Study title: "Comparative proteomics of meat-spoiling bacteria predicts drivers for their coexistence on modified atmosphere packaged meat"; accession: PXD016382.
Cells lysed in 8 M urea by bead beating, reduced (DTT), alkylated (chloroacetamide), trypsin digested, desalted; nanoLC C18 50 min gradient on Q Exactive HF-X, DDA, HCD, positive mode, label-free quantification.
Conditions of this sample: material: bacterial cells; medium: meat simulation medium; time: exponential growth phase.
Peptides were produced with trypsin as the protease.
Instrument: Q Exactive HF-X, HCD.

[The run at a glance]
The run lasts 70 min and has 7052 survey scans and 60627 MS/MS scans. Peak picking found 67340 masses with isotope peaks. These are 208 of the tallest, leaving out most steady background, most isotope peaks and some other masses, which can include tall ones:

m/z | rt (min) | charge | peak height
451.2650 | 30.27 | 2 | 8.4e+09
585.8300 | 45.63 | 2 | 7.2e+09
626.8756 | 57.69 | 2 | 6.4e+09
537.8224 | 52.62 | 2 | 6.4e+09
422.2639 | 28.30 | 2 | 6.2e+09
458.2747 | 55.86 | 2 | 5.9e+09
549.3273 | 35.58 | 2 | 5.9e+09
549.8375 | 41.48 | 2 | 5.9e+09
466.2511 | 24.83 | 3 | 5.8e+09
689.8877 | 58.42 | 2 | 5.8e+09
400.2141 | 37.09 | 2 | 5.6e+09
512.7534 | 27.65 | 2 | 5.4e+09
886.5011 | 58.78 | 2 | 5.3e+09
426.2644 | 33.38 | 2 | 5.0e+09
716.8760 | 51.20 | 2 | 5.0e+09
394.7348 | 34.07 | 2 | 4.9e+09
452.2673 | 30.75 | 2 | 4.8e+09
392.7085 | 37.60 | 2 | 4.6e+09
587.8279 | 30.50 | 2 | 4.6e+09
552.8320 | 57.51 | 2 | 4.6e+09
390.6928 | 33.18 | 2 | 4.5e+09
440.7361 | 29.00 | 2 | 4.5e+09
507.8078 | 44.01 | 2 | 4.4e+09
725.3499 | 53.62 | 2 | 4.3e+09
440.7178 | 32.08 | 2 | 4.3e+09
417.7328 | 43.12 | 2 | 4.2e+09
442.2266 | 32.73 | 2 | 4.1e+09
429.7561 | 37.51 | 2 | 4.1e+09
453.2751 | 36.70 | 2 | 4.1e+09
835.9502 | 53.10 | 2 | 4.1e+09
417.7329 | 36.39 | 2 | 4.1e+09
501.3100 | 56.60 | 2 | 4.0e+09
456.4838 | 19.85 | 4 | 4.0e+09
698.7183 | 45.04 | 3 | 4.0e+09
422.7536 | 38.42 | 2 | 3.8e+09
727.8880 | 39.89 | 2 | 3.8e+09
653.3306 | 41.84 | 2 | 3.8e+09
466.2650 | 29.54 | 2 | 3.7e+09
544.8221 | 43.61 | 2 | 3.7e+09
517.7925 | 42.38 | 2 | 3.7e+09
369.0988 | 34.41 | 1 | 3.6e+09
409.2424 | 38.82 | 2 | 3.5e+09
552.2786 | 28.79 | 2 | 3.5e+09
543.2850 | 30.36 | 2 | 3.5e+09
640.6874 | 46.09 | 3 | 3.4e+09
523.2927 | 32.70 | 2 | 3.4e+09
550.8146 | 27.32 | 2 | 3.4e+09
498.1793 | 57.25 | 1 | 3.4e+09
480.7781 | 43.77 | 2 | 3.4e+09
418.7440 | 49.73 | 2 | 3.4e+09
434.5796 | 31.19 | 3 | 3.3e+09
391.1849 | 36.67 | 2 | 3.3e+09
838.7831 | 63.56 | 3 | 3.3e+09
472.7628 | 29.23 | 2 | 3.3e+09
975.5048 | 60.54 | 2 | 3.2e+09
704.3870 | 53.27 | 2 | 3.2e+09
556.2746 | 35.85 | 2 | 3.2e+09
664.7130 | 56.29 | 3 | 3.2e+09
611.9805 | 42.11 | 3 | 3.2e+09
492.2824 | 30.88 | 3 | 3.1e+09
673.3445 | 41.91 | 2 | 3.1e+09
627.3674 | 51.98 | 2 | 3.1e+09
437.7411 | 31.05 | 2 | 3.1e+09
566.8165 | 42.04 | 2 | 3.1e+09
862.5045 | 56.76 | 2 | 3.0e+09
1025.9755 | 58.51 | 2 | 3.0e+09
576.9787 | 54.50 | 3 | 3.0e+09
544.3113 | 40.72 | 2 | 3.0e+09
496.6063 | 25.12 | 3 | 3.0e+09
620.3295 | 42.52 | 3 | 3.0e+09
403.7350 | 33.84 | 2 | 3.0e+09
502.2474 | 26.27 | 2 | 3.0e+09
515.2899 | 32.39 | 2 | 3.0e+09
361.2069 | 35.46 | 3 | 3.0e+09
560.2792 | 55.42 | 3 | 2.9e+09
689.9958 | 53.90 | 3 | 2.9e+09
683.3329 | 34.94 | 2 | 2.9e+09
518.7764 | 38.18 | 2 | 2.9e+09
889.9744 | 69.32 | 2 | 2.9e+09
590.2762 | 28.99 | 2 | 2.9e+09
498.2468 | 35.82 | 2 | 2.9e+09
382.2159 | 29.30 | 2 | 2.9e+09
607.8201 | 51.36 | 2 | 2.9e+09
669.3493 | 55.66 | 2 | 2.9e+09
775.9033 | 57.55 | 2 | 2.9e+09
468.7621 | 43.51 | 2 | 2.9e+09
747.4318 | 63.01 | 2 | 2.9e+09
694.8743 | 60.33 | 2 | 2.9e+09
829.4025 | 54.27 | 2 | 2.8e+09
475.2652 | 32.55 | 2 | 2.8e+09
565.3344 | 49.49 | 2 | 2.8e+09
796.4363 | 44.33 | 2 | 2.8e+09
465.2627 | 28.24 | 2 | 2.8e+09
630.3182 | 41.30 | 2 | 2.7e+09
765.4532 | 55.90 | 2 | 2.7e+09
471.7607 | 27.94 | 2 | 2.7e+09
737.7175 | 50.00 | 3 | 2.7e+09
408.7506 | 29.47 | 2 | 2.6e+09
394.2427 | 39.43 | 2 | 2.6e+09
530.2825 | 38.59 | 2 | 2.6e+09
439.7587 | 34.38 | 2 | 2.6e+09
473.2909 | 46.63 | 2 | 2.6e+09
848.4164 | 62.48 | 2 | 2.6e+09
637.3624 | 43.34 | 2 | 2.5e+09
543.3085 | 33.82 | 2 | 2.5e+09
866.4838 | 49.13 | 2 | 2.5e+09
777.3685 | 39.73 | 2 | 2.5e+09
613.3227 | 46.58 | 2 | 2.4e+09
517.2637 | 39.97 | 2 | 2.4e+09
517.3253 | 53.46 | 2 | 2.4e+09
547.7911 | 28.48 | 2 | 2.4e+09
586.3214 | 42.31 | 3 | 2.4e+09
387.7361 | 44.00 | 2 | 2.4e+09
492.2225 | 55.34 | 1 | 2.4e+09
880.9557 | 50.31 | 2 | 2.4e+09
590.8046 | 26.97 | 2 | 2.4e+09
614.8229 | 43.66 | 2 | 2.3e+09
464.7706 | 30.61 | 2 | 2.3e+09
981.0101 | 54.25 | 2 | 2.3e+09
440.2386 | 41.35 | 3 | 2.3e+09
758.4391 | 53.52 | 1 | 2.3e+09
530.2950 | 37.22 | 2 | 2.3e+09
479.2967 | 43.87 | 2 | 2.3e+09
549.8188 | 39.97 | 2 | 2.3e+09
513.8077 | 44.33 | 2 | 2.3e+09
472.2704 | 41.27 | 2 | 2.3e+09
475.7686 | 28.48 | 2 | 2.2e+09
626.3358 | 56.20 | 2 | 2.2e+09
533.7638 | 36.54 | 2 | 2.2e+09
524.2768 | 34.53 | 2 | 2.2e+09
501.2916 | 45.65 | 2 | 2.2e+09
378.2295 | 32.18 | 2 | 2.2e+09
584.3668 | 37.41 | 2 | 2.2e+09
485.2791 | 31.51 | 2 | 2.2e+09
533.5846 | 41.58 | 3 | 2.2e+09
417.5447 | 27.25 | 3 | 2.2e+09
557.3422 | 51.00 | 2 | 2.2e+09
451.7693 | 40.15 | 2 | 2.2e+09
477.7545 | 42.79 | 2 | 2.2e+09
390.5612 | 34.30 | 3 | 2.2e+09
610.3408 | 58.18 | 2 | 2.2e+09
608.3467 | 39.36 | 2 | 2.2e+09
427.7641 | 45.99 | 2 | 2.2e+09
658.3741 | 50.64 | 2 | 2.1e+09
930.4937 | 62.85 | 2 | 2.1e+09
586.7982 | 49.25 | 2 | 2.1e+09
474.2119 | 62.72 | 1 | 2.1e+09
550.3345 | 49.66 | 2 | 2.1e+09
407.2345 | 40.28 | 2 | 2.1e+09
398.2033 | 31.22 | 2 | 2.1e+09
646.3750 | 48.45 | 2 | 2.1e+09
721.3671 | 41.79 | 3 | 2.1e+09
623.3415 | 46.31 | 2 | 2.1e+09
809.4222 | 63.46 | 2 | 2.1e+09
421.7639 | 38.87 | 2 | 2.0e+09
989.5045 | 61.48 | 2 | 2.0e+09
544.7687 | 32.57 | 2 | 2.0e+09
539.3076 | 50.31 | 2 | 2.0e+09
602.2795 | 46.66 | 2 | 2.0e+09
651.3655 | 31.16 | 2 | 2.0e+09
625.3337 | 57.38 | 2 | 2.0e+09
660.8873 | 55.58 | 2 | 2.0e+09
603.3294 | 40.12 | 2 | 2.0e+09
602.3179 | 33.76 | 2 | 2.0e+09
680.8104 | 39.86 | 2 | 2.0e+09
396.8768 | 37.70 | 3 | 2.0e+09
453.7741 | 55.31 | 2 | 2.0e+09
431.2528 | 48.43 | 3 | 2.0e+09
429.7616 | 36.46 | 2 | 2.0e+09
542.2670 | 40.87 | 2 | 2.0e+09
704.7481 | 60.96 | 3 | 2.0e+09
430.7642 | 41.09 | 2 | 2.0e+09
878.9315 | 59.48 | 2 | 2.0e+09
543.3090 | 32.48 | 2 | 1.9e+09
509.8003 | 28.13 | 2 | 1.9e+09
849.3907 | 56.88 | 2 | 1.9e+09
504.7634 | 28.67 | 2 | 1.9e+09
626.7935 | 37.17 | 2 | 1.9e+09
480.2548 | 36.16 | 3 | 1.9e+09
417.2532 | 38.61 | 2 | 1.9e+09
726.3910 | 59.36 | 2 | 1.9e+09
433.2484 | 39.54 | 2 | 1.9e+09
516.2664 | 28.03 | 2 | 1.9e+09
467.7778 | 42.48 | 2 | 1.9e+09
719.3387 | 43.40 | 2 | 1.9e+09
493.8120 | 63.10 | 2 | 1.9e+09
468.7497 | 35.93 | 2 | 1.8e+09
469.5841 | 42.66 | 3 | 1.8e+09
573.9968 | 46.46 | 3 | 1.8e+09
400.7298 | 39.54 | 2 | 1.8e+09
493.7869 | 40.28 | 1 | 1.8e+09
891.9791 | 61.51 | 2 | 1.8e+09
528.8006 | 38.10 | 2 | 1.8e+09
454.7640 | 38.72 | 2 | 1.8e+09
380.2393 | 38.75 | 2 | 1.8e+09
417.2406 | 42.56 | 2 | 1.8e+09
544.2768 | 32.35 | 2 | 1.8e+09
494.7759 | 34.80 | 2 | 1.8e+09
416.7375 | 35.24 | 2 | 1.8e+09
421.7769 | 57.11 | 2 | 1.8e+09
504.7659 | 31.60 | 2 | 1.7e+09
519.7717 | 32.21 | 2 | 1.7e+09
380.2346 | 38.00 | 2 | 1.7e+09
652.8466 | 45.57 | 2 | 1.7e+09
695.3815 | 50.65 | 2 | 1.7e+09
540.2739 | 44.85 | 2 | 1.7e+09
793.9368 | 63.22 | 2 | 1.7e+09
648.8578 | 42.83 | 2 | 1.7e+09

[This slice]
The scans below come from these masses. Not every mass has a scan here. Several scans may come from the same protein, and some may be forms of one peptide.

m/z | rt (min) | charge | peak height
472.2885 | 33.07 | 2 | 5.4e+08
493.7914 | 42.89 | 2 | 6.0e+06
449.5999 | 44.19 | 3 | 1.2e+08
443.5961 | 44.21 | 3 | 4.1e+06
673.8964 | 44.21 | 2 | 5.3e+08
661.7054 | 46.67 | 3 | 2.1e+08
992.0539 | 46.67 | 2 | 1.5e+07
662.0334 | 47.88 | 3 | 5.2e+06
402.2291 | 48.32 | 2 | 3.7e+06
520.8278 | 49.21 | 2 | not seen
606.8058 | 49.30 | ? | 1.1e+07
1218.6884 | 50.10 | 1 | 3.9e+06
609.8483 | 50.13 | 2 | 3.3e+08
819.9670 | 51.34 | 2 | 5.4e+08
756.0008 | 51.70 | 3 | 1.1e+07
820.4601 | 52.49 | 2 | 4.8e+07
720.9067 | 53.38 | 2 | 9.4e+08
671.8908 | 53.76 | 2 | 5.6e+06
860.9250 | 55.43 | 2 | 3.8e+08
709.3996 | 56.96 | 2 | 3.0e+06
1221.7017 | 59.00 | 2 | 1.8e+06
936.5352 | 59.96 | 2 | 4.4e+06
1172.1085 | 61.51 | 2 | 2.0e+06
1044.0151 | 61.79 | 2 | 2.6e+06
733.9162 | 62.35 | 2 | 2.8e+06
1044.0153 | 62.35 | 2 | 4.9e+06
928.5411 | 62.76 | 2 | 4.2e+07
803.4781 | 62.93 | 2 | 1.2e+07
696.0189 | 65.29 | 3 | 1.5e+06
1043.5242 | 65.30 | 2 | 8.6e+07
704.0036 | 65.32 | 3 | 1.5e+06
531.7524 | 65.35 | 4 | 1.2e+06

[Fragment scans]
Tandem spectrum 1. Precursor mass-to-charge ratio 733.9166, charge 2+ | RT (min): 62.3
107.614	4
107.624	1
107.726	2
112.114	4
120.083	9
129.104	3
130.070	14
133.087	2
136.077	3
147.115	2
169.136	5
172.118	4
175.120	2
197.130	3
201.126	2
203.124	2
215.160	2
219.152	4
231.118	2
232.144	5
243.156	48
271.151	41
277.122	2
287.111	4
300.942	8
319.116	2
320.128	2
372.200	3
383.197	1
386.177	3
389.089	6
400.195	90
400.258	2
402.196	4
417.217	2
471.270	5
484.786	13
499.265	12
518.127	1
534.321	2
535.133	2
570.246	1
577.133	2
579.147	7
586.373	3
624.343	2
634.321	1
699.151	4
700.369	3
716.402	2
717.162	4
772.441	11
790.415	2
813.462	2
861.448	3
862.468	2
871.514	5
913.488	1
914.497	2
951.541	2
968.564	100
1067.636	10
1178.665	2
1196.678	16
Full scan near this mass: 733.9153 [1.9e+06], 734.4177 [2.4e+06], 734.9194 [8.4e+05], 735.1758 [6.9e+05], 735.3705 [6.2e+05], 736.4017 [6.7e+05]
Ions assigned:
a1	112.114
internal-VP-CO	169.136
y1	175.120
internal-VP	197.130
y2	232.144
a2	243.156
b2	271.151
a3	372.200
internal-PVGE	383.197
b3	400.195
a4	471.270
y9 2+	484.786
b4	499.265
y10 2+	534.321
y5	586.373
internal-PVGEQL	624.343
y7	772.441
y8	871.514
y9-NH3	951.541
y9	968.564
y10	1067.636
y11-H2O	1178.665
y11	1196.678
Suggested sequence: (+26.02)-IMEVPVGEQLIGR
Estimated confidence: 0.85
Source protein: ATP synthase subunit alpha (atpA, A0AB35FWJ9)

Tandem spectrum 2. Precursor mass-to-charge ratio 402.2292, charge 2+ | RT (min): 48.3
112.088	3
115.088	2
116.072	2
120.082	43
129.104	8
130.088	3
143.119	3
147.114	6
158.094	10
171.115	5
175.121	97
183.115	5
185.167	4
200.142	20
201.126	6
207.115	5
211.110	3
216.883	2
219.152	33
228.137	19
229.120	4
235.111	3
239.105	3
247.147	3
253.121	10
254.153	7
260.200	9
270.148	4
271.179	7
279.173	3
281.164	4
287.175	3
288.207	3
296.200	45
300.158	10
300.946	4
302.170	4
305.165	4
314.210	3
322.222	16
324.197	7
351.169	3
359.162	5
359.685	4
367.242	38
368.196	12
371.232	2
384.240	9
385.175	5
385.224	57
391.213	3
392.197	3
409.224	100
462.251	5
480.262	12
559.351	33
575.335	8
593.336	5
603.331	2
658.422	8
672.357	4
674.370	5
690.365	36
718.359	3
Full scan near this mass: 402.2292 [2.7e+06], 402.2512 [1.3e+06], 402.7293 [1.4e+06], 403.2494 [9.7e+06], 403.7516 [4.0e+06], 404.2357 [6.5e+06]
Ions assigned:
imm. R-NH3	112.088
imm. F	120.082
y1-NH3	158.094
y1	175.121
a2	183.115
internal-SF-CO	207.115
b2	211.110
internal-SF	235.111
a3	296.200
y2-NH3	305.165
b3	324.197
y3-H2O	391.213
y3-NH3	392.197
y3	409.224
y4-H2O	462.251
y4	480.262
y5-H2O	575.335
y6-H2O	672.357
y6	690.365
Suggested sequence: LD(-18.01)LASFR
Estimated confidence: 0.85
Source protein: ATP synthase subunit alpha (atpA, A0AB35FWJ9)

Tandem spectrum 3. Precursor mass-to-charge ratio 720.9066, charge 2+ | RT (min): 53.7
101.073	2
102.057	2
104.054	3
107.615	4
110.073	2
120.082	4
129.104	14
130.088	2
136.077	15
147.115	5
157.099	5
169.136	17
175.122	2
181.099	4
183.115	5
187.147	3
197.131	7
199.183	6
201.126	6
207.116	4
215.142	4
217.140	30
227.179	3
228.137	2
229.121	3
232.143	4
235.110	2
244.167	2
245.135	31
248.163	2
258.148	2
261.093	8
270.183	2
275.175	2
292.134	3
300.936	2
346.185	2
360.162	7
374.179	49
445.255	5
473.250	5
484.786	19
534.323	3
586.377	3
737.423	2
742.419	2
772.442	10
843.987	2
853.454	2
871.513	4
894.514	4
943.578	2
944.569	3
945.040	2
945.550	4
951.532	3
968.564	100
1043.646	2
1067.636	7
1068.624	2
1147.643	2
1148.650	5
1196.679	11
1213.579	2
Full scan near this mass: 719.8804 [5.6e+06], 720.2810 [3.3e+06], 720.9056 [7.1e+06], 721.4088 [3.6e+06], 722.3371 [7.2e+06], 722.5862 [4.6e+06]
Compared with scan 1, the neutral mass is about 26.02 Da lighter. Shared peaks include that scan's y5, y7, y8, y9, y9 2+, y10, y10 2+ and y11. Moved by the same mass: scan 1's b2 to 245.135, b3 to 374.179, b4 to 473.250.
Ions assigned:
imm. Q	101.073
imm. E	102.057
imm. M	104.054
internal-VG-CO	129.104
internal-VG	157.099
internal-VP-CO	169.136
y1	175.122
internal-VP	197.131
internal-LI-CO	199.183
internal-EV-CO	201.126
a2	217.140
internal-LI	227.179
internal-EV	229.121
y2	232.143
b2	245.135
internal-ME	261.093
a3	346.185
internal-MEV	360.162
b3	374.179
a4	445.255
b4	473.250
y9 2+	484.786
y10 2+	534.323
y5	586.377
y7	772.442
y8	871.513
y9-NH3	951.532
y9	968.564
y10	1067.636
y11	1196.679
Suggested sequence: IMEVPVGEQLIGR
Estimated confidence: 0.99
Source protein: ATP synthase subunit alpha (atpA, A0AB35FWJ9)

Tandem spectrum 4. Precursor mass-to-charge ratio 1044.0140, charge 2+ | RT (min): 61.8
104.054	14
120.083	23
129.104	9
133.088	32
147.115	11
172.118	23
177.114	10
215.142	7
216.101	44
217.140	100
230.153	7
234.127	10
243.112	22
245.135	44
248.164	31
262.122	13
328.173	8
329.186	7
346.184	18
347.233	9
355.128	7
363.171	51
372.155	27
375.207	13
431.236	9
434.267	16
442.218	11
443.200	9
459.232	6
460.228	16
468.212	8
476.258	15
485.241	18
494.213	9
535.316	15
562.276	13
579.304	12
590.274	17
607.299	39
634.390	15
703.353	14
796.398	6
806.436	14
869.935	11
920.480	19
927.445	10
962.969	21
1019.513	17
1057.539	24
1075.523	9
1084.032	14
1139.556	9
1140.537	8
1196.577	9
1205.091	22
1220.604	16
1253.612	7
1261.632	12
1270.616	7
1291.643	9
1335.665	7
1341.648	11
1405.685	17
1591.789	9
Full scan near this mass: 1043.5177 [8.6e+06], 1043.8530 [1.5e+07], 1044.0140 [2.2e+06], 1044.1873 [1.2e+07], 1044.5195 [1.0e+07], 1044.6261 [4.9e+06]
Ions assigned: -
Suggested sequence: no reliable match

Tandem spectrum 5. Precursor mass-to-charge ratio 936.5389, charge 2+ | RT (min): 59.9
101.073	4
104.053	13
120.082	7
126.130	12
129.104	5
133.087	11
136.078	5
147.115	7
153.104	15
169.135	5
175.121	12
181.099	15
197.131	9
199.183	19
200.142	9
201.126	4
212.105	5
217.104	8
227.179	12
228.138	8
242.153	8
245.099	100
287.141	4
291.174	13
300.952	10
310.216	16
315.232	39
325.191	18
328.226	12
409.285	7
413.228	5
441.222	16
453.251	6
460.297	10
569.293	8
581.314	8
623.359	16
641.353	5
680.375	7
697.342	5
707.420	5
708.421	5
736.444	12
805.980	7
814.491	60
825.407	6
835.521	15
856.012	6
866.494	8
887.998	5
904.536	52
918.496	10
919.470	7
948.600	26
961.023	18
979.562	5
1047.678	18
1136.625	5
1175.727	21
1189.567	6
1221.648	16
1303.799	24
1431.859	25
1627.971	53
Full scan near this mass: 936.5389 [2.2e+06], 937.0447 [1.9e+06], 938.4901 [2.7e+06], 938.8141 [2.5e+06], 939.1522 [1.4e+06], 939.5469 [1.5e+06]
Ions assigned:
imm. Q	101.073
imm. M	104.053
imm. Y	136.078
internal-PV-CO	169.135
y1	175.121
b2-CH4SO	181.099
internal-PV	197.131
internal-VQ-CO	200.142
a2	217.104
internal-VQ	228.138
b2	245.099
internal-PVQ	325.191
a4	413.228
b4	441.222
internal-PVQQ	453.251
y4	460.297
internal-PVQQQ	581.314
y5	623.359
b6	697.342
y12-H2O 2+	707.420
y6	736.444
y14-NH3 2+	805.980
y14 2+	814.491
b7	825.407
y7	835.521
p-CH4SO 2+	904.536
y8	948.600
y9	1047.678
b10	1136.625
y10	1175.727
y11	1303.799
y12	1431.859
y14	1627.971
Suggested sequence: PM(+15.99)PVQQQVIVLYALTR
Estimated confidence: 0.98
Source protein: ATP synthase subunit alpha (atpA, A0AB35FWJ9)

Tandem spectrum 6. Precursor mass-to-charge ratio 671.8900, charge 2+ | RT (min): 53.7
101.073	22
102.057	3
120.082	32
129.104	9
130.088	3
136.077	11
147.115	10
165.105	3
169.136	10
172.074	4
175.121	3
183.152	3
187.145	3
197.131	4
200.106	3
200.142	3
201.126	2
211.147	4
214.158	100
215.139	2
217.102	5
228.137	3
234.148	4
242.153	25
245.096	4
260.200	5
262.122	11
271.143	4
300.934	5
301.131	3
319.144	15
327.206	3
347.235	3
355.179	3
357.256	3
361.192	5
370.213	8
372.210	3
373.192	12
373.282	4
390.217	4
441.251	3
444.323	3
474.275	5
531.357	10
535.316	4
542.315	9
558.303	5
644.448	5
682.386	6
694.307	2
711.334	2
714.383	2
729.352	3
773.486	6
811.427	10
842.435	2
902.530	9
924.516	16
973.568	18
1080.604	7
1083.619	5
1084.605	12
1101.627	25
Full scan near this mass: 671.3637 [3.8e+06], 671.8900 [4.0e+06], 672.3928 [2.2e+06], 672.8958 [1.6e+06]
Ions assigned:
a1	101.073
imm. E	102.057
y1-H2O	129.104
y1-NH3	130.088
y1	147.115
internal-QA	200.106
internal-IS	201.126
a2	214.158
b2	242.153
y2	260.200
b3	370.213
y3	373.282
b4	441.251
y4	444.323
y5	531.357
y10-H2O 2+	542.315
y6	644.448
y7	773.486
y8	902.530
y9	973.568
y10-H2O	1083.619
y10-NH3	1084.605
y10	1101.627
Suggested sequence: (+57.02)-AIQAEEISALIK
Estimated confidence: 0.65
Source protein: ATP synthase subunit alpha (atpA, A0AB35FWJ9), if the peptide is right

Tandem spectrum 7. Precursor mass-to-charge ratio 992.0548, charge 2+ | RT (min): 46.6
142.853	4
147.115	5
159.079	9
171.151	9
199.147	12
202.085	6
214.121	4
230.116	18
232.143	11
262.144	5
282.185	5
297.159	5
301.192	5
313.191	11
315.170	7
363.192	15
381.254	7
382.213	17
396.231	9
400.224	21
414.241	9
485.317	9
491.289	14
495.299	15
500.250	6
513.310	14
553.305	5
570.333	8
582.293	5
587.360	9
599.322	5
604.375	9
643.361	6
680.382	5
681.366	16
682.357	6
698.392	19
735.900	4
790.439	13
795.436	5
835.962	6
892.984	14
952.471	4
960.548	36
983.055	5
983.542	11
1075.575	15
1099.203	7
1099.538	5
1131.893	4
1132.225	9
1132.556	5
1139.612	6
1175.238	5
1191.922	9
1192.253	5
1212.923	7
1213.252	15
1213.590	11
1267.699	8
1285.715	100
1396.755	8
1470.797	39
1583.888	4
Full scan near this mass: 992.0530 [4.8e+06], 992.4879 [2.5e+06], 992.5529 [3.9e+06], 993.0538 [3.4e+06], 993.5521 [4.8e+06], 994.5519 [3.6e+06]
Ions assigned:
y1	147.115
a2	171.151
b2	199.147
internal-NS	202.085
internal-VN	214.121
y2	262.144
internal-NSL-H2O	297.159
b3	313.191
internal-NSL	315.170
y3	363.192
b4-H2O	382.213
internal-LGQP	396.231
b4	400.224
internal-VNSL	414.241
a5	485.317
y4	491.289
b5-H2O	495.299
b5	513.310
b6-NH3	553.305
b6	570.333
y5	604.375
y12 2+	643.361
b7-H2O	680.382
b7-NH3	681.366
b7	698.392
y14 2+	735.900
y7	790.439
y16 2+	835.962
y17 2+	892.984
y9	960.548
p-H2O 2+	983.055
p-NH3 2+	983.542
y10	1075.575
y12-H2O	1267.699
y12	1285.715
y13-NH3	1396.755
y14	1470.797
y15	1583.888
Suggested sequence: VVNSLGQPIDGLGEIKTDK
Estimated confidence: 0.99
Source protein: ATP synthase subunit alpha (atpA, A0AB35FWJ9)

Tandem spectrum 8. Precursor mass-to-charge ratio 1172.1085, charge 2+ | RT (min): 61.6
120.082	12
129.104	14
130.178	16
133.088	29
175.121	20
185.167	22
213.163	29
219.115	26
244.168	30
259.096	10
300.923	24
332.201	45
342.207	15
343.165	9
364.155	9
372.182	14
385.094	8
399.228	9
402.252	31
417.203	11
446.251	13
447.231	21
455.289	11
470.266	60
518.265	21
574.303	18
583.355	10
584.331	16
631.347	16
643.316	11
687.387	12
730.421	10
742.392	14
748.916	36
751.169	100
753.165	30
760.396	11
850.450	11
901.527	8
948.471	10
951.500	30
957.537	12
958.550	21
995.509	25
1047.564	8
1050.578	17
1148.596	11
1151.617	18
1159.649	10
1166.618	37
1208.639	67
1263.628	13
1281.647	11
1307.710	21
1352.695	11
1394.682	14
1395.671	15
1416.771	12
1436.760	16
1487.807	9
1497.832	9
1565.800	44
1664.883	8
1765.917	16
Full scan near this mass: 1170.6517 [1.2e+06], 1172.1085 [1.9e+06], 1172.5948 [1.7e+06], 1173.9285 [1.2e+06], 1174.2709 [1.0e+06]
Ions assigned:
imm. F	120.082
y1	175.121
internal-LGDG	343.165
b3	364.155
y4	402.252
y6	574.303
y7	687.387
b7-H2O	760.396
y8	850.450
y9	951.500
y10	1050.578
y11	1151.617
y12	1208.639
y13	1307.710
y14	1436.760
y15	1565.800
y16	1664.883
y17	1765.917
Suggested sequence: FDTTLTVEEVGTVTYLGDGVAR
Estimated confidence: 0.50
Other contenders: FDTTLTVEEVGTVTYIGDGVAR (confidence 0.50)
These differ only by I and L, which have the same mass.
Source protein: ATP synthase subunit alpha (atpA, A0AB35FWJ9)

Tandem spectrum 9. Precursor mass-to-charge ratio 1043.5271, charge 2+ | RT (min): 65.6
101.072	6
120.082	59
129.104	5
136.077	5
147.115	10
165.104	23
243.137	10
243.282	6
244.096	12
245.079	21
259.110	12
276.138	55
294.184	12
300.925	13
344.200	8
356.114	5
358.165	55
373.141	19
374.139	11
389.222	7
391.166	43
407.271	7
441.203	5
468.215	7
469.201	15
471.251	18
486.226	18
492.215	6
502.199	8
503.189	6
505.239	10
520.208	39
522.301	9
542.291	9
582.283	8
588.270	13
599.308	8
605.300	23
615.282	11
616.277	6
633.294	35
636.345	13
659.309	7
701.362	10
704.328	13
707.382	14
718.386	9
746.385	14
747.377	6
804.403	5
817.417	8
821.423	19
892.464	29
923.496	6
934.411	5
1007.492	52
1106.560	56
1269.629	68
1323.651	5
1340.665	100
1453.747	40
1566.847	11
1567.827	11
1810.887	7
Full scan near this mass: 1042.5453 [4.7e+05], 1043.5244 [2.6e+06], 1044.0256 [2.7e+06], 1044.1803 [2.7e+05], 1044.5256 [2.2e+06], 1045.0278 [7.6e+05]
Ions assigned:
imm. Q	101.072
imm. F	120.082
y1-H2O	129.104
imm. Y	136.077
y1	147.115
internal-EL	243.137
internal-QD	244.096
internal-DE	245.079
b2-NH3	259.110
b2	276.138
y2	294.184
internal-DEL	358.165
internal-QDE	373.141
b3-NH3	374.139
b3	391.166
y3	407.271
internal-DELI	471.251
internal-QDEL	486.226
a4	492.215
b4-H2O	502.199
b4-NH3	503.189
b4	520.208
y4	522.301
a5	605.300
b5-H2O	615.282
b5-NH3	616.277
b5	633.294
y5	636.345
y6	707.382
a6	718.386
b6	746.385
y7-NH3	804.403
b7	817.417
y7	821.423
y8	892.464
y9	1007.492
y10	1106.560
y11	1269.629
y12-NH3	1323.651
y12	1340.665
y13	1453.747
y14	1566.847
y16	1810.887
Suggested sequence: FQDELIAYVDANANDLFK
Estimated confidence: 0.99
Source protein: ATP synthase subunit alpha (atpA, A0AB35FWJ9)

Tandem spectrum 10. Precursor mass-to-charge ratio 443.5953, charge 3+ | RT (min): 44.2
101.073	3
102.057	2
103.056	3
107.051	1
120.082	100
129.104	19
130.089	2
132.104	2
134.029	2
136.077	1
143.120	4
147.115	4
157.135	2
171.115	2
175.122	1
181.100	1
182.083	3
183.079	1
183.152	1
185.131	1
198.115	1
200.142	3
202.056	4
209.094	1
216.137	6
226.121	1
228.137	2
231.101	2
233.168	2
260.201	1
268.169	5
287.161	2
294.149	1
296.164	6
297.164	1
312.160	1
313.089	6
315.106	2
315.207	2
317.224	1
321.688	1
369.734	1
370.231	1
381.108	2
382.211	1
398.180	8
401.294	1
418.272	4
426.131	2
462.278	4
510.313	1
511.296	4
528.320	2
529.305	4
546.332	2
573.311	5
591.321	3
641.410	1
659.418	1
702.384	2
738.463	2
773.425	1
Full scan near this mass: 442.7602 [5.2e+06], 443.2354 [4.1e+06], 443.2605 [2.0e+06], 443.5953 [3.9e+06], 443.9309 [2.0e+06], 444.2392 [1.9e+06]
Ions assigned: -
Suggested sequence: no peptide assigned

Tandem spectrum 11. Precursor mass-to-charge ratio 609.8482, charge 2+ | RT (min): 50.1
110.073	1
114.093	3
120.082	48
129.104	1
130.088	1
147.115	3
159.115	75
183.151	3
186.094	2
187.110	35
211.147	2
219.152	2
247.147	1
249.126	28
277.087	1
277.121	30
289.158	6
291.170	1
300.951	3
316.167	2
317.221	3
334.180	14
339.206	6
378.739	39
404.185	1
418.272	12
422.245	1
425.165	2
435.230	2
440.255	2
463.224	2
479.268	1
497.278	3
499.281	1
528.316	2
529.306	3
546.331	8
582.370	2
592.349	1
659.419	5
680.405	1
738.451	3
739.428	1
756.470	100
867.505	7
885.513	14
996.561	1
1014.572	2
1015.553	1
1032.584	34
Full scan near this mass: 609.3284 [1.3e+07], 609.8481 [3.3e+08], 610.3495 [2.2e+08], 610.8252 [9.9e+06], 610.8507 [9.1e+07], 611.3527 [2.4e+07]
Ions assigned:
imm. F	120.082
y1-H2O	129.104
y1-NH3	130.088
y1	147.115
a2	159.115
internal-PL-CO	183.151
b2	187.110
internal-PL	211.147
internal-VF-CO	219.152
internal-VF	247.147
internal-FE-CO	249.126
internal-FE	277.121
b3-H2O	316.167
y3	317.221
b3	334.180
internal-PLQ	339.206
y7 2+	378.739
y4	418.272
a4	435.230
internal-PLQT	440.255
b4	463.224
internal-PLQTG	497.278
y5-H2O	528.316
y5-NH3	529.306
y5	546.331
y6	659.419
y7	756.470
y8-H2O	867.505
y8	885.513
y9-H2O	1014.572
y9-NH3	1015.553
y9	1032.584
Suggested sequence: SVFEPLQTGIK
Estimated confidence: 0.99
Source protein: ATP synthase subunit alpha (atpA, A0AB35FWJ9)

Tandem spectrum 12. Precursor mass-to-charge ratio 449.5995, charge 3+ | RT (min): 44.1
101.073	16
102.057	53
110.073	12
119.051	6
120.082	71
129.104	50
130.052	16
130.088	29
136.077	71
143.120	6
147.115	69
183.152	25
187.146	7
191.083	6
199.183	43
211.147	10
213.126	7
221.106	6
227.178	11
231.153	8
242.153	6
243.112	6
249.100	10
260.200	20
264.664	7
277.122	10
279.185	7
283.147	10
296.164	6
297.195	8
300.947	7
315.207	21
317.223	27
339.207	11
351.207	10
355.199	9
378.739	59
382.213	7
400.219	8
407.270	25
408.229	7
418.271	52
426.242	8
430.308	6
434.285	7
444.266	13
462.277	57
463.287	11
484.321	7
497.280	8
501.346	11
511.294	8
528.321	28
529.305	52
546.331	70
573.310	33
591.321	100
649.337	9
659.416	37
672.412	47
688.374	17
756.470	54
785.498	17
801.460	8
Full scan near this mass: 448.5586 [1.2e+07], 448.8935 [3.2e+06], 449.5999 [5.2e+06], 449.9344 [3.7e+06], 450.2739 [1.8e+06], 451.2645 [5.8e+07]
Relative to scan 11, this peptide measures about 128.09 Da heavier. The peaks in common include scan 11's y1, y3, y4, y5, y6, y7 and y7 2+. Shifted by that mass: scan 11's b2 to 315.207 (b3 here), b3 to 462.277 (b4 here), b4 to 591.321 (b5 here).
Ions assigned:
imm. Q	101.073
imm. E	102.057
imm. F	120.082
y1-H2O	129.104
y1-NH3	130.088
y1	147.115
internal-PL-CO	183.152
internal-PL	211.147
internal-LQ	242.153
y2	260.200
y5-H2O 2+	264.664
internal-FE	277.122
b5 2+	296.164
b3-H2O	297.195
b3	315.207
y3	317.223
internal-PLQ	339.207
y7 2+	378.739
y4	418.271
a4	434.285
b4-H2O	444.266
b4	462.277
internal-PLQTG	497.280
y5-H2O	528.321
y5-NH3	529.305
y5	546.331
b5-H2O	573.310
b5	591.321
y6	659.416
b6	688.374
y7	756.470
b7	801.460
Suggested sequence: KSVFEPLQTGIK
Estimated confidence: 0.99
Source protein: ATP synthase subunit alpha (atpA, A0AB35FWJ9)

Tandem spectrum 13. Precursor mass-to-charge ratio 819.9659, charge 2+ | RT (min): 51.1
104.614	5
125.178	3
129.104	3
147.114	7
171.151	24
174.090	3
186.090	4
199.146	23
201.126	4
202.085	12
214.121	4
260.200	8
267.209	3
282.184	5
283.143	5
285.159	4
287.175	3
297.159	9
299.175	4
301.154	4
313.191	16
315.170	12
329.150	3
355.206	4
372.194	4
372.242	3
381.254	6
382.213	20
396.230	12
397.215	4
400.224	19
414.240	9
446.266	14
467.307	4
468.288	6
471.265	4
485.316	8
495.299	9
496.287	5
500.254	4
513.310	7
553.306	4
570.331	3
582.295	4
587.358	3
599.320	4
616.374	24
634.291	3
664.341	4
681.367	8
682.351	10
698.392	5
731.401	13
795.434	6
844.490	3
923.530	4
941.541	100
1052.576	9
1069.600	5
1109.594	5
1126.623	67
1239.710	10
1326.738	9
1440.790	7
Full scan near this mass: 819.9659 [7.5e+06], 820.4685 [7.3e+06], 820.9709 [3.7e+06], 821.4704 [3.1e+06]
Compared with scan 7, this peptide measures about 344.18 Da lighter. Recurring here: scan 7's b2, b3, b4, b5, b6, b7 and y1. Moved by the same mass: scan 7's y5 to 260.200 (y2 here), y7 to 446.266 (y4 here), y9 to 616.374 (y6 here), y10 to 731.401 (y7 here), y12 to 941.541 (y9 here).
Ions assigned:
y1-H2O	129.104
y1	147.114
a2	171.151
internal-NS-CO	174.090
internal-GQ	186.090
b2	199.146
internal-SL	201.126
internal-NS	202.085
internal-VN	214.121
y2	260.200
internal-GQP	283.143
internal-NSL-H2O	297.159
internal-LGQ	299.175
internal-VNS	301.154
b3	313.191
internal-NSL	315.170
internal-NSLG	372.194
b4-H2O	382.213
internal-LGQP	396.230
b4	400.224
internal-VNSL	414.240
y4	446.266
a5	485.316
b5-H2O	495.299
b5-NH3	496.287
b5	513.310
b6-NH3	553.306
b6	570.331
y6	616.374
b7-NH3	681.367
b7	698.392
y7	731.401
y8	844.490
y9-H2O	923.530
y9	941.541
y10-NH3	1052.576
y10	1069.600
y11-NH3	1109.594
y11	1126.623
y12	1239.710
y13	1326.738
y14	1440.790
Suggested sequence: VVNSLGQPIDGLGEIK
Estimated confidence: 0.99
Source protein: ATP synthase subunit alpha (atpA, A0AB35FWJ9)

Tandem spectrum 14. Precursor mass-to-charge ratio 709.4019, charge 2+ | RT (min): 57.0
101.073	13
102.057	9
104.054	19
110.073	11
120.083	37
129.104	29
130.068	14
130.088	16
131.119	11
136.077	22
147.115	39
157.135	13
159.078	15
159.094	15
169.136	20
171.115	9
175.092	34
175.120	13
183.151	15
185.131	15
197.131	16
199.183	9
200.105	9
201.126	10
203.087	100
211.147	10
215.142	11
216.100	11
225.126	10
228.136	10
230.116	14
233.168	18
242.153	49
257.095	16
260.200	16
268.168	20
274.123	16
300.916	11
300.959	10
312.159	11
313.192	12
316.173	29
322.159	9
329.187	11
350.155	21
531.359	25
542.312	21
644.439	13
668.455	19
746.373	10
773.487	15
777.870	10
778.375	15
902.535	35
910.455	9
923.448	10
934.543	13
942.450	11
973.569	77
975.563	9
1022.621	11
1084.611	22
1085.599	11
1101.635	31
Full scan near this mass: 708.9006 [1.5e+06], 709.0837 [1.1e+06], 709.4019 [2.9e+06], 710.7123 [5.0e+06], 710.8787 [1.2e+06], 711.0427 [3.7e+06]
Ions assigned:
imm. Q	101.073
imm. E	102.057
imm. M	104.054
y1-H2O	129.104
y1-NH3	130.088
y1	147.115
a2	175.092
b2	203.087
y2	260.200
internal-AIQ	313.192
b3	316.173
y5	531.359
y10-H2O 2+	542.312
y6	644.439
y7	773.487
y8	902.535
y9	973.569
y10-NH3	1084.611
y10	1101.635
Suggested sequence: MAIQAEEISALIK via the M+1 peak
Estimated confidence: 0.99
Source protein: ATP synthase subunit alpha (atpA, A0AB35FWJ9)

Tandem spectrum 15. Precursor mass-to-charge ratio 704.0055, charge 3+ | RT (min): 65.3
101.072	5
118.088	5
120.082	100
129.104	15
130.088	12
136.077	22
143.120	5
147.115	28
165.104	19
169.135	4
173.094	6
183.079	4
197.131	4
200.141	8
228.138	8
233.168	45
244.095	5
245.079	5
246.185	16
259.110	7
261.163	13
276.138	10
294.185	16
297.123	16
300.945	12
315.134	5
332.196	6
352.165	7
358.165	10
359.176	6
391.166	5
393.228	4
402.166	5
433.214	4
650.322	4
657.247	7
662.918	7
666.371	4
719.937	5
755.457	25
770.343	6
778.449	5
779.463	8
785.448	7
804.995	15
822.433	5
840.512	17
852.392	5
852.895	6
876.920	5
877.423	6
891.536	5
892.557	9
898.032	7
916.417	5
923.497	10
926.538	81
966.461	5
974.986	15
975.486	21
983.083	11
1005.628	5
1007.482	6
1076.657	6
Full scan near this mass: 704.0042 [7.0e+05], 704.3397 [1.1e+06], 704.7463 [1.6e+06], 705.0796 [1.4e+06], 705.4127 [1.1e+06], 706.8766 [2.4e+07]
Ions assigned:
imm. Q	101.072
imm. F	120.082
y1-H2O	129.104
y1-NH3	130.088
imm. Y	136.077
y1	147.115
b2-NH3	259.110
b2	276.138
y2	294.185
b3	391.166
b5	657.247
b6	770.343
y9	1007.482
Suggested sequence: FQDELIAYVDANANDLFK with an aluminium ion in place of three protons (+23.958 Da); the site is not settled
Estimated confidence: 0.40
Source protein: ATP synthase subunit alpha (atpA, A0AB35FWJ9), if the peptide is right

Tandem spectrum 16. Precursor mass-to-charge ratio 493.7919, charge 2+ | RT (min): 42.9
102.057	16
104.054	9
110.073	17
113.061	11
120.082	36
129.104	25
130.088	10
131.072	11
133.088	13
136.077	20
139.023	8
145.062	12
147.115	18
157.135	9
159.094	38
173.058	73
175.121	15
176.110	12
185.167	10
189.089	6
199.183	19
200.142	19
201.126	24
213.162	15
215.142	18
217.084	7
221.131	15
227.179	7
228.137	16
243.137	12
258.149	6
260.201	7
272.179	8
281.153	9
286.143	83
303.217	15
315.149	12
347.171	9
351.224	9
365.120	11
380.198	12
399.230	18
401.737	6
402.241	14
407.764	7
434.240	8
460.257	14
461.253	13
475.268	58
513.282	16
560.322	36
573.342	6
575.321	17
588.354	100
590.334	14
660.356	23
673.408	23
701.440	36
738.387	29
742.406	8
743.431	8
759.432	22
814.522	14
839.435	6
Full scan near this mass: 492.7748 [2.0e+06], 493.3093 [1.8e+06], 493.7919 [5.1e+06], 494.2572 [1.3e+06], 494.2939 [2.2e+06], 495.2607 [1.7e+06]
Ions assigned:
imm. E	102.057
y1-H2O	129.104
y1-NH3	130.088
a1	145.062
y1	147.115
b1	173.058
a2	258.149
b2	286.143
y2	303.217
y6 2+	351.224
b3	399.230
y7 2+	407.764
y4	475.268
y5	588.354
y6	701.440
y7	814.522
Suggested sequence: (+43.01)-ELIIGDRK
Estimated confidence: 0.90
Source protein: ATP synthase subunit alpha (atpA, A0AB35FWJ9)

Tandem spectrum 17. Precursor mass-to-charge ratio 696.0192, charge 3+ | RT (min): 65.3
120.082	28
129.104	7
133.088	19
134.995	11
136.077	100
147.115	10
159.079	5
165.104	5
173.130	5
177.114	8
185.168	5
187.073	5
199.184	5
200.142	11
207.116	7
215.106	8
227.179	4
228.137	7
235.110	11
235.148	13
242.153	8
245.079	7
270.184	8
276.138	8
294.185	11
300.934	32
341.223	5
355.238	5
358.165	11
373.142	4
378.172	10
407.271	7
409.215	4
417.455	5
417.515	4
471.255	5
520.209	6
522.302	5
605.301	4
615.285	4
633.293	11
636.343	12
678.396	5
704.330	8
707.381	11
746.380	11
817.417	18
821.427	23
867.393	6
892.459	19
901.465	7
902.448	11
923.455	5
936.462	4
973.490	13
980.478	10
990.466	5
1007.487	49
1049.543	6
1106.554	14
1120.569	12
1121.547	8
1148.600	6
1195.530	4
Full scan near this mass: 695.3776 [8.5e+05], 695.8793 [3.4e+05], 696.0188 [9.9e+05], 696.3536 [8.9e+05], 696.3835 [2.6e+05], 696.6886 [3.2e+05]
Same neutral mass as scan 9, in a different charge state and at about the same time. Shared peaks include scan 9's y3, y4, y5, y6, y7, y8, y9 and y10.
Ions assigned:
imm. F	120.082
y1-H2O	129.104
imm. Y	136.077
y1	147.115
internal-DA-CO	159.079
internal-DA	187.073
internal-LI-CO	199.184
internal-AY-CO	207.116
internal-VD	215.106
internal-LI	227.179
internal-AY	235.110
internal-DE	245.079
b2	276.138
y2	294.185
internal-DEL	358.165
internal-QDE	373.142
internal-YVD	378.172
y3	407.271
b4	520.209
y4	522.302
a5	605.301
b5-H2O	615.285
b5	633.293
y5	636.343
y6	707.381
b6	746.380
b7	817.417
y7	821.427
y8	892.459
b8	980.478
y9-NH3	990.466
y9	1007.487
y10	1106.554
Suggested sequence: FQDELIAYVDANANDLFK
Estimated confidence: 0.99
Source protein: ATP synthase subunit alpha (atpA, A0AB35FWJ9)

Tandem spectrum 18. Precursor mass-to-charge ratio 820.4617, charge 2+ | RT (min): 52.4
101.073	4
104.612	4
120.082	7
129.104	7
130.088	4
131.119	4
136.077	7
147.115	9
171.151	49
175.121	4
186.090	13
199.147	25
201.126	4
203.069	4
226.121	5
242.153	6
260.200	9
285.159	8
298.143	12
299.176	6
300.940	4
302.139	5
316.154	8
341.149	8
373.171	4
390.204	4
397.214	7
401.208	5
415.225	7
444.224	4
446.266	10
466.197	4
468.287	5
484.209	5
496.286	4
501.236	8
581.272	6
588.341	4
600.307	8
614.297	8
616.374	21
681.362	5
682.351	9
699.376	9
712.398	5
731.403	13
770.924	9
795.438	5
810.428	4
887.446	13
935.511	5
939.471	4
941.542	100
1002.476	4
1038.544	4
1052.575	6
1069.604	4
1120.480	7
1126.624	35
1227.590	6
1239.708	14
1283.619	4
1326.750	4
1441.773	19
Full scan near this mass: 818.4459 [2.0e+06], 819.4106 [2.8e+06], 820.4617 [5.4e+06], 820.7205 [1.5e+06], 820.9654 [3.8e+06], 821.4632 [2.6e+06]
Relative to scan 13, the neutral mass is about 0.99 Da heavier. Shared peaks include scan 13's y4, y6, y7, y9, y10, y11, y12 and y13. Shifted by that mass: scan 13's b4 to 401.208, b7 to 699.376, y14 to 1441.773.
Ions assigned:
imm. Q	101.073
y1-H2O	129.104
y1-NH3	130.088
y1	147.115
a2	171.151
internal-GQ	186.090
b2	199.147
internal-SL	201.126
internal-N(+0.98)S	203.069
internal-QP	226.121
y2	260.200
internal-N(+0.98)SL-H2O	298.143
internal-LGQ	299.176
internal-VN(+0.98)S	302.139
internal-N(+0.98)SL	316.154
b4	401.208
internal-VN(+0.98)SL	415.225
y4	446.266
b5-H2O	496.286
y6	616.374
b7-H2O	681.362
b7-NH3	682.351
b7	699.376
y7	731.403
y15 2+	770.924
y9	941.542
y10-NH3	1052.575
y10	1069.604
y11	1126.624
y12	1239.708
y13	1326.750
y14	1441.773
Suggested sequence: VVN(+0.98)SLGQPIDGLGEIK
Estimated confidence: 0.99
Source protein: ATP synthase subunit alpha (atpA, A0AB35FWJ9)

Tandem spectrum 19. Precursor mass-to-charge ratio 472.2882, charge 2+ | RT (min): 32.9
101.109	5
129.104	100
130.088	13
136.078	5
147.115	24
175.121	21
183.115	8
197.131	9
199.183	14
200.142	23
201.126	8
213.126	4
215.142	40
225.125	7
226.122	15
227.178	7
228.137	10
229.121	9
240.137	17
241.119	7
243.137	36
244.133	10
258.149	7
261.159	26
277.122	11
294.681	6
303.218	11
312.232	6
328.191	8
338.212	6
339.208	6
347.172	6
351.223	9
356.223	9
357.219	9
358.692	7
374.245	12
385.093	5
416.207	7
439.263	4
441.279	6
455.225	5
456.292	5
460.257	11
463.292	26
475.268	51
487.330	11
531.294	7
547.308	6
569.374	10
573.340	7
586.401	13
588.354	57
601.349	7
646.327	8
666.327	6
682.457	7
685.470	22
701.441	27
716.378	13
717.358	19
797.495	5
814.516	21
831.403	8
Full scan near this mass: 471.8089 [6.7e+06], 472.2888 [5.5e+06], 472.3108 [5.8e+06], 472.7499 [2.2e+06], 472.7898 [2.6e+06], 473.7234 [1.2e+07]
Relative to scan 16, this peptide measures about 43.01 Da lighter. Shared peaks include that scan's y1, y2, y4, y5, y6 and y6 2+. Moved by the same mass: scan 16's b2 to 243.137, b3 to 356.223.
Ions assigned:
imm. K	101.109
y1-H2O	129.104
y1-NH3	130.088
y1	147.115
a2	215.142
b2-H2O	225.125
b2	243.137
y5 2+	294.681
y2	303.218
b3-H2O	338.212
y6 2+	351.223
b3	356.223
y4	475.268
y5	588.354
y6	701.441
y7-NH3	797.495
Suggested sequence: ELIIGDRK
Estimated confidence: 0.99
Source protein: ATP synthase subunit alpha (atpA, A0AB35FWJ9)
Likely interfering peptide: KEVVLLNK (2+, m/z 471.81): b2 258.149, y2 261.159, b3 357.219, y3 374.245, y4 487.330, b5 569.374, y5 586.401, b6 682.457, y6 685.470, y7 814.516

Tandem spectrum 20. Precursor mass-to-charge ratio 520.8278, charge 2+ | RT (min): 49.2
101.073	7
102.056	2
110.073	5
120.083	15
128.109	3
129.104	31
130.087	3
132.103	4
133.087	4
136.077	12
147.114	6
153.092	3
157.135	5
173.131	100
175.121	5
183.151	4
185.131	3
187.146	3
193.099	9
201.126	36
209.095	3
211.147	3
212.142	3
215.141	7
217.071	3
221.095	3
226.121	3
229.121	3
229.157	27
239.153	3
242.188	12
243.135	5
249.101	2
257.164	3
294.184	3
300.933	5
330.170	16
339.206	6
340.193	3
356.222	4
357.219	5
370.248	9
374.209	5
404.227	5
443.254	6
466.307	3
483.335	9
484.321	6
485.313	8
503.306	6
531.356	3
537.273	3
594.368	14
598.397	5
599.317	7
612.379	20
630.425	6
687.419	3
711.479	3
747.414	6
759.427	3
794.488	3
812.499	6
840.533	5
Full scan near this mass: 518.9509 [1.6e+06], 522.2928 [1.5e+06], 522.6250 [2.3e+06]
Ions assigned:
imm. Q	101.073
imm. E	102.056
y1	132.103
a2	173.131
b2	201.126
y2-H2O	211.147
internal-EI-CO	215.141
internal-QP	226.121
internal-VE	229.121
y2	229.157
internal-LK	242.188
internal-EI	243.135
internal-KQ	257.164
b3	330.170
y3-H2O	339.206
y3-NH3	340.193
internal-EIL	356.222
y3	357.219
internal-LKQ	370.248
b4	443.254
internal-ILKQ	483.335
internal-EILK	484.321
y4	485.313
y5	598.397
y6	711.479
b7-H2O	794.488
b7	812.499
y7	840.533
Suggested sequence: TVEILKQPL
Estimated confidence: 0.99
Source protein: ATP synthase subunit alpha (atpA, A0AB35FWJ9)

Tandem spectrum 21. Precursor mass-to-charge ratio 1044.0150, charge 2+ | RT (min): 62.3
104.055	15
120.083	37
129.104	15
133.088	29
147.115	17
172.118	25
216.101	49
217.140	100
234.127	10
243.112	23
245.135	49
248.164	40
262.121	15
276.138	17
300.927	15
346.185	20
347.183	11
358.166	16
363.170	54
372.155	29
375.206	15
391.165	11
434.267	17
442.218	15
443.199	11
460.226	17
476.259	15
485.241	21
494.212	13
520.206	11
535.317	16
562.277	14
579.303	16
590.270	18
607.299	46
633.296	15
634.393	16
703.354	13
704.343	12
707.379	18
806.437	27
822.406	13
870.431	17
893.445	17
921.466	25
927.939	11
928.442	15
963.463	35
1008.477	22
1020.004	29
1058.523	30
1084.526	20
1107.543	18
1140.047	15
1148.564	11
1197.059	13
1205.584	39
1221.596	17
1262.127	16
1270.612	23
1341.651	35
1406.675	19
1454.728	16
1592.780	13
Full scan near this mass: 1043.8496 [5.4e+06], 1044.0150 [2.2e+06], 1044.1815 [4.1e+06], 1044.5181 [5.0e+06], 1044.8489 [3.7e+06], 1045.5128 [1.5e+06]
Relative to scan 9, the neutral mass is about 0.98 Da heavier. Recurring here: scan 9's b2, b3, b4, b5, y1 and y6. Moved by the same mass: scan 9's y7 to 822.406, y8 to 893.445, y9 to 1008.477, y10 to 1107.543, y11 to 1270.612.
Ions assigned:
imm. F	120.083
y1-H2O	129.104
y1	147.115
b2	276.138
internal-DEL	358.166
a3	363.170
internal-AN(+0.98)AN	372.155
b3	391.165
b4	520.206
b5	633.296
y6	707.379
y7	822.406
y8	893.445
b8-NH3	963.463
y9	1008.477
y10	1107.543
y11	1270.612
y12	1341.651
y13	1454.728
Suggested sequence: FQDELIAYVDAN(+0.98)ANDLFK
Estimated confidence: 0.95
Source protein: ATP synthase subunit alpha (atpA, A0AB35FWJ9)

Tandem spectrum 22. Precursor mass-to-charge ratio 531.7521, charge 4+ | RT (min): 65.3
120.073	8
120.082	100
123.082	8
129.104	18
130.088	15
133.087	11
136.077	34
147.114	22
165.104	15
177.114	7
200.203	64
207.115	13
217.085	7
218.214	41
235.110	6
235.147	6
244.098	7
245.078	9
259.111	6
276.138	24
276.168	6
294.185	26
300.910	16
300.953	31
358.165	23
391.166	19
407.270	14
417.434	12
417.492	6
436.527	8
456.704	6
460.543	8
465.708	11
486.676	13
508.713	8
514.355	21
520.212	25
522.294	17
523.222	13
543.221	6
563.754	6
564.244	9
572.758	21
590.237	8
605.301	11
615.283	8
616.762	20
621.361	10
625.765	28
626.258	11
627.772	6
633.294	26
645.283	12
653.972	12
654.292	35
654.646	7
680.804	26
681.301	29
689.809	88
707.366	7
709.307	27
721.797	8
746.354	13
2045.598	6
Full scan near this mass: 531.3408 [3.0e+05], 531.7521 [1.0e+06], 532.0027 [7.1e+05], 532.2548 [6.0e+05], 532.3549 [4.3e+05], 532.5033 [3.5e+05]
Against scan 9, this peptide measures about 37.94 Da heavier. The peaks in common include scan 9's b2, b3, b4, b5, y1, y2, y3 and y4.
Ions assigned:
imm. F	120.082
y1-H2O	129.104
y1-NH3	130.088
imm. Y	136.077
y1	147.114
internal-AY-CO	207.115
internal-DE-CO	217.085
internal-AY	235.110
internal-QD	244.098
internal-DE	245.078
b2-NH3	259.111
b2	276.138
y2	294.185
internal-DEL	358.165
b3	391.166
y3	407.270
b4	520.212
y4	522.294
y9 2+	523.222
y10-H2O 2+	563.754
y10-NH3 2+	564.244
y10 2+	572.758
a5	605.301
b5-H2O	615.283
b5	633.294
y11-H2O 2+	645.283
y11 2+	654.292
y12-H2O 2+	680.804
y12-NH3 2+	681.301
y12 2+	689.809
y13 2+	746.354
Suggested sequence: FQDELIAYVDANANDLFK, carrying a calcium ion in place of two protons (+37.947 Da) at an undetermined site
Estimated confidence: 0.90
Source protein: ATP synthase subunit alpha (atpA, A0AB35FWJ9)

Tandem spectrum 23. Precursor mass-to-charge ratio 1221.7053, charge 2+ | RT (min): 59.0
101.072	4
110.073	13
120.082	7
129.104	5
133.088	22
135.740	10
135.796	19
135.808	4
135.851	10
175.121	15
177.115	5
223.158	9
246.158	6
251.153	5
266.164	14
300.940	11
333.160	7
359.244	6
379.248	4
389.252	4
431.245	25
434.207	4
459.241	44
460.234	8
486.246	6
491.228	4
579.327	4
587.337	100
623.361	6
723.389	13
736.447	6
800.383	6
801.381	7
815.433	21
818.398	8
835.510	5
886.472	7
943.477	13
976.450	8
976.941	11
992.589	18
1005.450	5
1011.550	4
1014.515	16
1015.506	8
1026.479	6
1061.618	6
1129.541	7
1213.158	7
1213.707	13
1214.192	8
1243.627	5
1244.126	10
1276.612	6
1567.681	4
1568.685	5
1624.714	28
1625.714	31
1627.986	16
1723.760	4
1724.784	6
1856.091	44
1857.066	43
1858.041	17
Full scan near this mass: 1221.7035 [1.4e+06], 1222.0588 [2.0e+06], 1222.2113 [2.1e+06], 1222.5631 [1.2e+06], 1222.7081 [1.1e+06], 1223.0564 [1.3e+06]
Compared with scan 5, the neutral mass is about 570.33 Da heavier. The peaks in common include that scan's y1, y5, y6, y7 and y14. Shifted by that mass: that scan's b2 to 815.433 (b7 here), b4 to 1011.550 (b9 here).
Ions assigned:
imm. Q	101.072
imm. H	110.073
y1	175.121
internal-LHK	379.248
y3	389.252
a4	431.245
b4	459.241
b5	587.337
y5	623.361
y6	736.447
b7	815.433
y7	835.510
y17 2+	992.589
b9	1011.550
y14	1627.986
y16	1856.091
Suggested sequence: (-17.03)-QPLHKPMPVQQQVIVLYALTR
Estimated confidence: 0.90
Source protein: ATP synthase subunit alpha (atpA, A0AB35FWJ9)

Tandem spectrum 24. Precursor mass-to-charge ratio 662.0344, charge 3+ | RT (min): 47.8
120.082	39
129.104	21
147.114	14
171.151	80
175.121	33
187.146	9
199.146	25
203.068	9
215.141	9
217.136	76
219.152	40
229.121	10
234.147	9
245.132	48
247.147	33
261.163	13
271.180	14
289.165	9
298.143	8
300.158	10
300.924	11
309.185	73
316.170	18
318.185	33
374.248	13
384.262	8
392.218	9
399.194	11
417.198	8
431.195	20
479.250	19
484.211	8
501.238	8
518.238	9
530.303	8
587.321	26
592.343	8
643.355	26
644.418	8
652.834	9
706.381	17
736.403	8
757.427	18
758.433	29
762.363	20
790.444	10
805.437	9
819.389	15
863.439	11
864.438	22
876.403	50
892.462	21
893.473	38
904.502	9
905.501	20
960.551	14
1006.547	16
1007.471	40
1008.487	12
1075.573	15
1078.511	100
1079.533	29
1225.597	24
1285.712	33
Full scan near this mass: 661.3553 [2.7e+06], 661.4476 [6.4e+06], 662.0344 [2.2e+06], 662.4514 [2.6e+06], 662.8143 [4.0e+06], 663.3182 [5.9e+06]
Compared with scan 7, this peptide measures about 0.99 Da heavier. Shared peaks include that scan's b2, y1, y7, y9, y10, y12 and y12 2+. Moved by the same mass, divided by the ion's charge: that scan's y17 2+ to 893.473.
Ions assigned:
y1-H2O	129.104
y1	147.114
a2	171.151
b2	199.146
y12 2+	643.355
y7	790.444
y17 2+	893.473
y9	960.551
y10	1075.573
y12	1285.712
Suggested sequence: VVN(+0.98)SLGQPIDGLGEIKTDK
Estimated confidence: 0.55
Other contenders: VVNSLGQ(+0.98)PIDGLGEIKTDK (confidence 0.20)
The site of the modification is ambiguous.
Source protein: ATP synthase subunit alpha (atpA, A0AB35FWJ9), if the peptide is right

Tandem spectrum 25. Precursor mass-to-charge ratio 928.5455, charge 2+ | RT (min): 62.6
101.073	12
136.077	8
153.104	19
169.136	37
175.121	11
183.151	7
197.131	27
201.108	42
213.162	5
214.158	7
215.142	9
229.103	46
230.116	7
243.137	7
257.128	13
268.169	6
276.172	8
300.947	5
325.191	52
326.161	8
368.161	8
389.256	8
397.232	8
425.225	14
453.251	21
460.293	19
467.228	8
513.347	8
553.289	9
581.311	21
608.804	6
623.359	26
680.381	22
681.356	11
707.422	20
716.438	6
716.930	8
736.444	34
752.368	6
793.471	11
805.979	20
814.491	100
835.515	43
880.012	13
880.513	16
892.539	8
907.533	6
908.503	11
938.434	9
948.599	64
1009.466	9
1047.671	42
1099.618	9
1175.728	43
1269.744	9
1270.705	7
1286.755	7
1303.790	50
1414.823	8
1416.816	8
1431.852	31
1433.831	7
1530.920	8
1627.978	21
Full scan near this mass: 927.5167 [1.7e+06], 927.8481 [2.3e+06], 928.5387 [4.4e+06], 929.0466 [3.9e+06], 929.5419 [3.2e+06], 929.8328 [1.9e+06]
Relative to scan 5, this peptide measures about 15.99 Da lighter. Shared peaks include scan 5's y7, y8, y9, y10, y11, y12, y14 and y14 2+. Shifted by that mass: that scan's b4 to 425.225.
Ions assigned:
imm. Q	101.073
imm. Y	136.077
internal-PV-CO	169.136
y1	175.121
internal-PV	197.131
a2	201.108
internal-VI	213.162
internal-LT	215.142
b2	229.103
internal-QQ	257.128
y2	276.172
internal-PVQ	325.191
b3	326.161
y3	389.256
a4	397.232
b4	425.225
internal-PVQQ	453.251
y4	460.293
b5	553.289
internal-PVQQQ	581.311
y5	623.359
internal-PVQQQV	680.381
y12-H2O 2+	707.422
y6	736.444
y14-NH3 2+	805.979
y14 2+	814.491
y7	835.515
y15 2+	880.012
y15 2+ M+1	880.513
y8	948.599
y9	1047.671
y10	1175.728
y11-NH3	1286.755
y11	1303.790
y12-NH3	1414.823
y12	1431.852
y13	1530.920
y14	1627.978
Suggested sequence: PMPVQQQVIVLYALTR
Estimated confidence: 0.90
Source protein: ATP synthase subunit alpha (atpA, A0AB35FWJ9)

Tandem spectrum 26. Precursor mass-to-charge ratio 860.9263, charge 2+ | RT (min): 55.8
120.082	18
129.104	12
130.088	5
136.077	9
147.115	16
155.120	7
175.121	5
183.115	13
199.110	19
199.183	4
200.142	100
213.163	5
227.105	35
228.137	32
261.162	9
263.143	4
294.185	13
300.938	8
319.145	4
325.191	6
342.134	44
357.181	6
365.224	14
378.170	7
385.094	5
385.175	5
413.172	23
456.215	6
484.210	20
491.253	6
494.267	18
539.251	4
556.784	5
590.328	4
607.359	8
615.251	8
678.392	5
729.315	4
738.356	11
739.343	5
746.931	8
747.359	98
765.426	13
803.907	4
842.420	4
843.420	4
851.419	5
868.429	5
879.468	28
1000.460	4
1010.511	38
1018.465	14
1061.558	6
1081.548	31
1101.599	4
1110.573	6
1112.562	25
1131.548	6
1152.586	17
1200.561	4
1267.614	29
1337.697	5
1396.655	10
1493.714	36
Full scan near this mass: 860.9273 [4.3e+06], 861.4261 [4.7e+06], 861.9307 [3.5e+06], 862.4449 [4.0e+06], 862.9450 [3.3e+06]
Ions assigned:
imm. F	120.082
y1-H2O	129.104
y1-NH3	130.088
y1	147.115
internal-PE-CO	199.110
a2	200.142
internal-PE	227.105
b2	228.137
y2	294.185
b3	325.191
internal-PED	342.134
y3	365.224
internal-PEDA	413.172
internal-PEDAA	484.210
y4	494.267
y5-NH3	590.328
y5	607.359
internal-PEDAAM	615.251
y6	678.392
y14-H2O 2+	738.356
y14 2+	747.359
y7	765.426
y15 2+	803.907
y8	879.468
y9	1010.511
y10	1081.548
y11	1152.586
y12	1267.614
y13	1396.655
y14	1493.714
Suggested sequence: NLPEDAAMNSAIEAFK
Estimated confidence: 0.99
Source protein: ATP synthase subunit alpha (atpA, A0AB35FWJ9)

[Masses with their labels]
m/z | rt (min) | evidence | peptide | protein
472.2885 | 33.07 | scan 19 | ELIIGDRK | atpA
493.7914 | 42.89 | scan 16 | (+43.01)-ELIIGDRK | atpA
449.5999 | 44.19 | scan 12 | KSVFEPLQTGIK | atpA
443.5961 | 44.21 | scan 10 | unlabelled | -
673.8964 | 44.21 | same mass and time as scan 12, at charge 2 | KSVFEPLQTGIK | atpA
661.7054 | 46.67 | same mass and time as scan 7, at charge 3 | VVNSLGQPIDGLGEIKTDK | atpA
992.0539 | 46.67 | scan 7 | VVNSLGQPIDGLGEIKTDK | atpA
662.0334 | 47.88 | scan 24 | VVN(+0.98)SLGQPIDGLGEIKTDK (uncertain) | atpA, if the peptide is right
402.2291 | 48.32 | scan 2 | LD(-18.01)LASFR | atpA
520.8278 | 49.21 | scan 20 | TVEILKQPL | atpA
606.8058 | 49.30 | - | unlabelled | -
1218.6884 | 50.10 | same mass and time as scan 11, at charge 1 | SVFEPLQTGIK | atpA
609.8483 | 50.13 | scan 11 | SVFEPLQTGIK | atpA
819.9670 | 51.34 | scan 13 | VVNSLGQPIDGLGEIK | atpA
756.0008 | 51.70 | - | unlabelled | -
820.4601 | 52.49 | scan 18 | VVN(+0.98)SLGQPIDGLGEIK | atpA
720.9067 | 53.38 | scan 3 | IMEVPVGEQLIGR | atpA
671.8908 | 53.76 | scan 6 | (+57.02)-AIQAEEISALIK (uncertain) | atpA, if the peptide is right
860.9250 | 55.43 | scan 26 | NLPEDAAMNSAIEAFK | atpA
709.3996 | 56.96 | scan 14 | MAIQAEEISALIK via the M+1 peak | atpA
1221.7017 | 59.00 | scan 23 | (-17.03)-QPLHKPMPVQQQVIVLYALTR | atpA
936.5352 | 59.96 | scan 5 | PM(+15.99)PVQQQVIVLYALTR | atpA
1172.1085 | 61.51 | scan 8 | FDTTLTVEEVGTVTYLGDGVAR (I or L uncertain) | atpA
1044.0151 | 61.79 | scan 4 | unlabelled | -
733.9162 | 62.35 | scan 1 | (+26.02)-IMEVPVGEQLIGR | atpA
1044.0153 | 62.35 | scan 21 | FQDELIAYVDAN(+0.98)ANDLFK | atpA
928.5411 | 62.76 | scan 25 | PMPVQQQVIVLYALTR | atpA
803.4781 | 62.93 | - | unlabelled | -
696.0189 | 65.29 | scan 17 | FQDELIAYVDANANDLFK | atpA
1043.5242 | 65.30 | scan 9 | FQDELIAYVDANANDLFK | atpA
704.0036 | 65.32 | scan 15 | FQDELIAYVDANANDLFK + an aluminium ion in place of three protons (+23.958 Da) (site open) (only a guess) | atpA, if the peptide is right
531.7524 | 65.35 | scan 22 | FQDELIAYVDANANDLFK plus a calcium ion in place of two protons (+37.947 Da), site not determined | atpA

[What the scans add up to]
- Scans 1, 2, 3, 5, 7, 8, 9, 11, 12, 13, 14, 16, 17, 18, 19, 20, 21, 22, 23, 25 and 26: 14 peptides of ATP synthase subunit alpha (atpA, A0AB35FWJ9). These scans cover residues 1-13, 19-40, 94-125, 140-151, 165-172, 384-390, 416-442, 456-473 and 480-495 of its 504 residues. Scans 6, 15 and 24 may belong here too.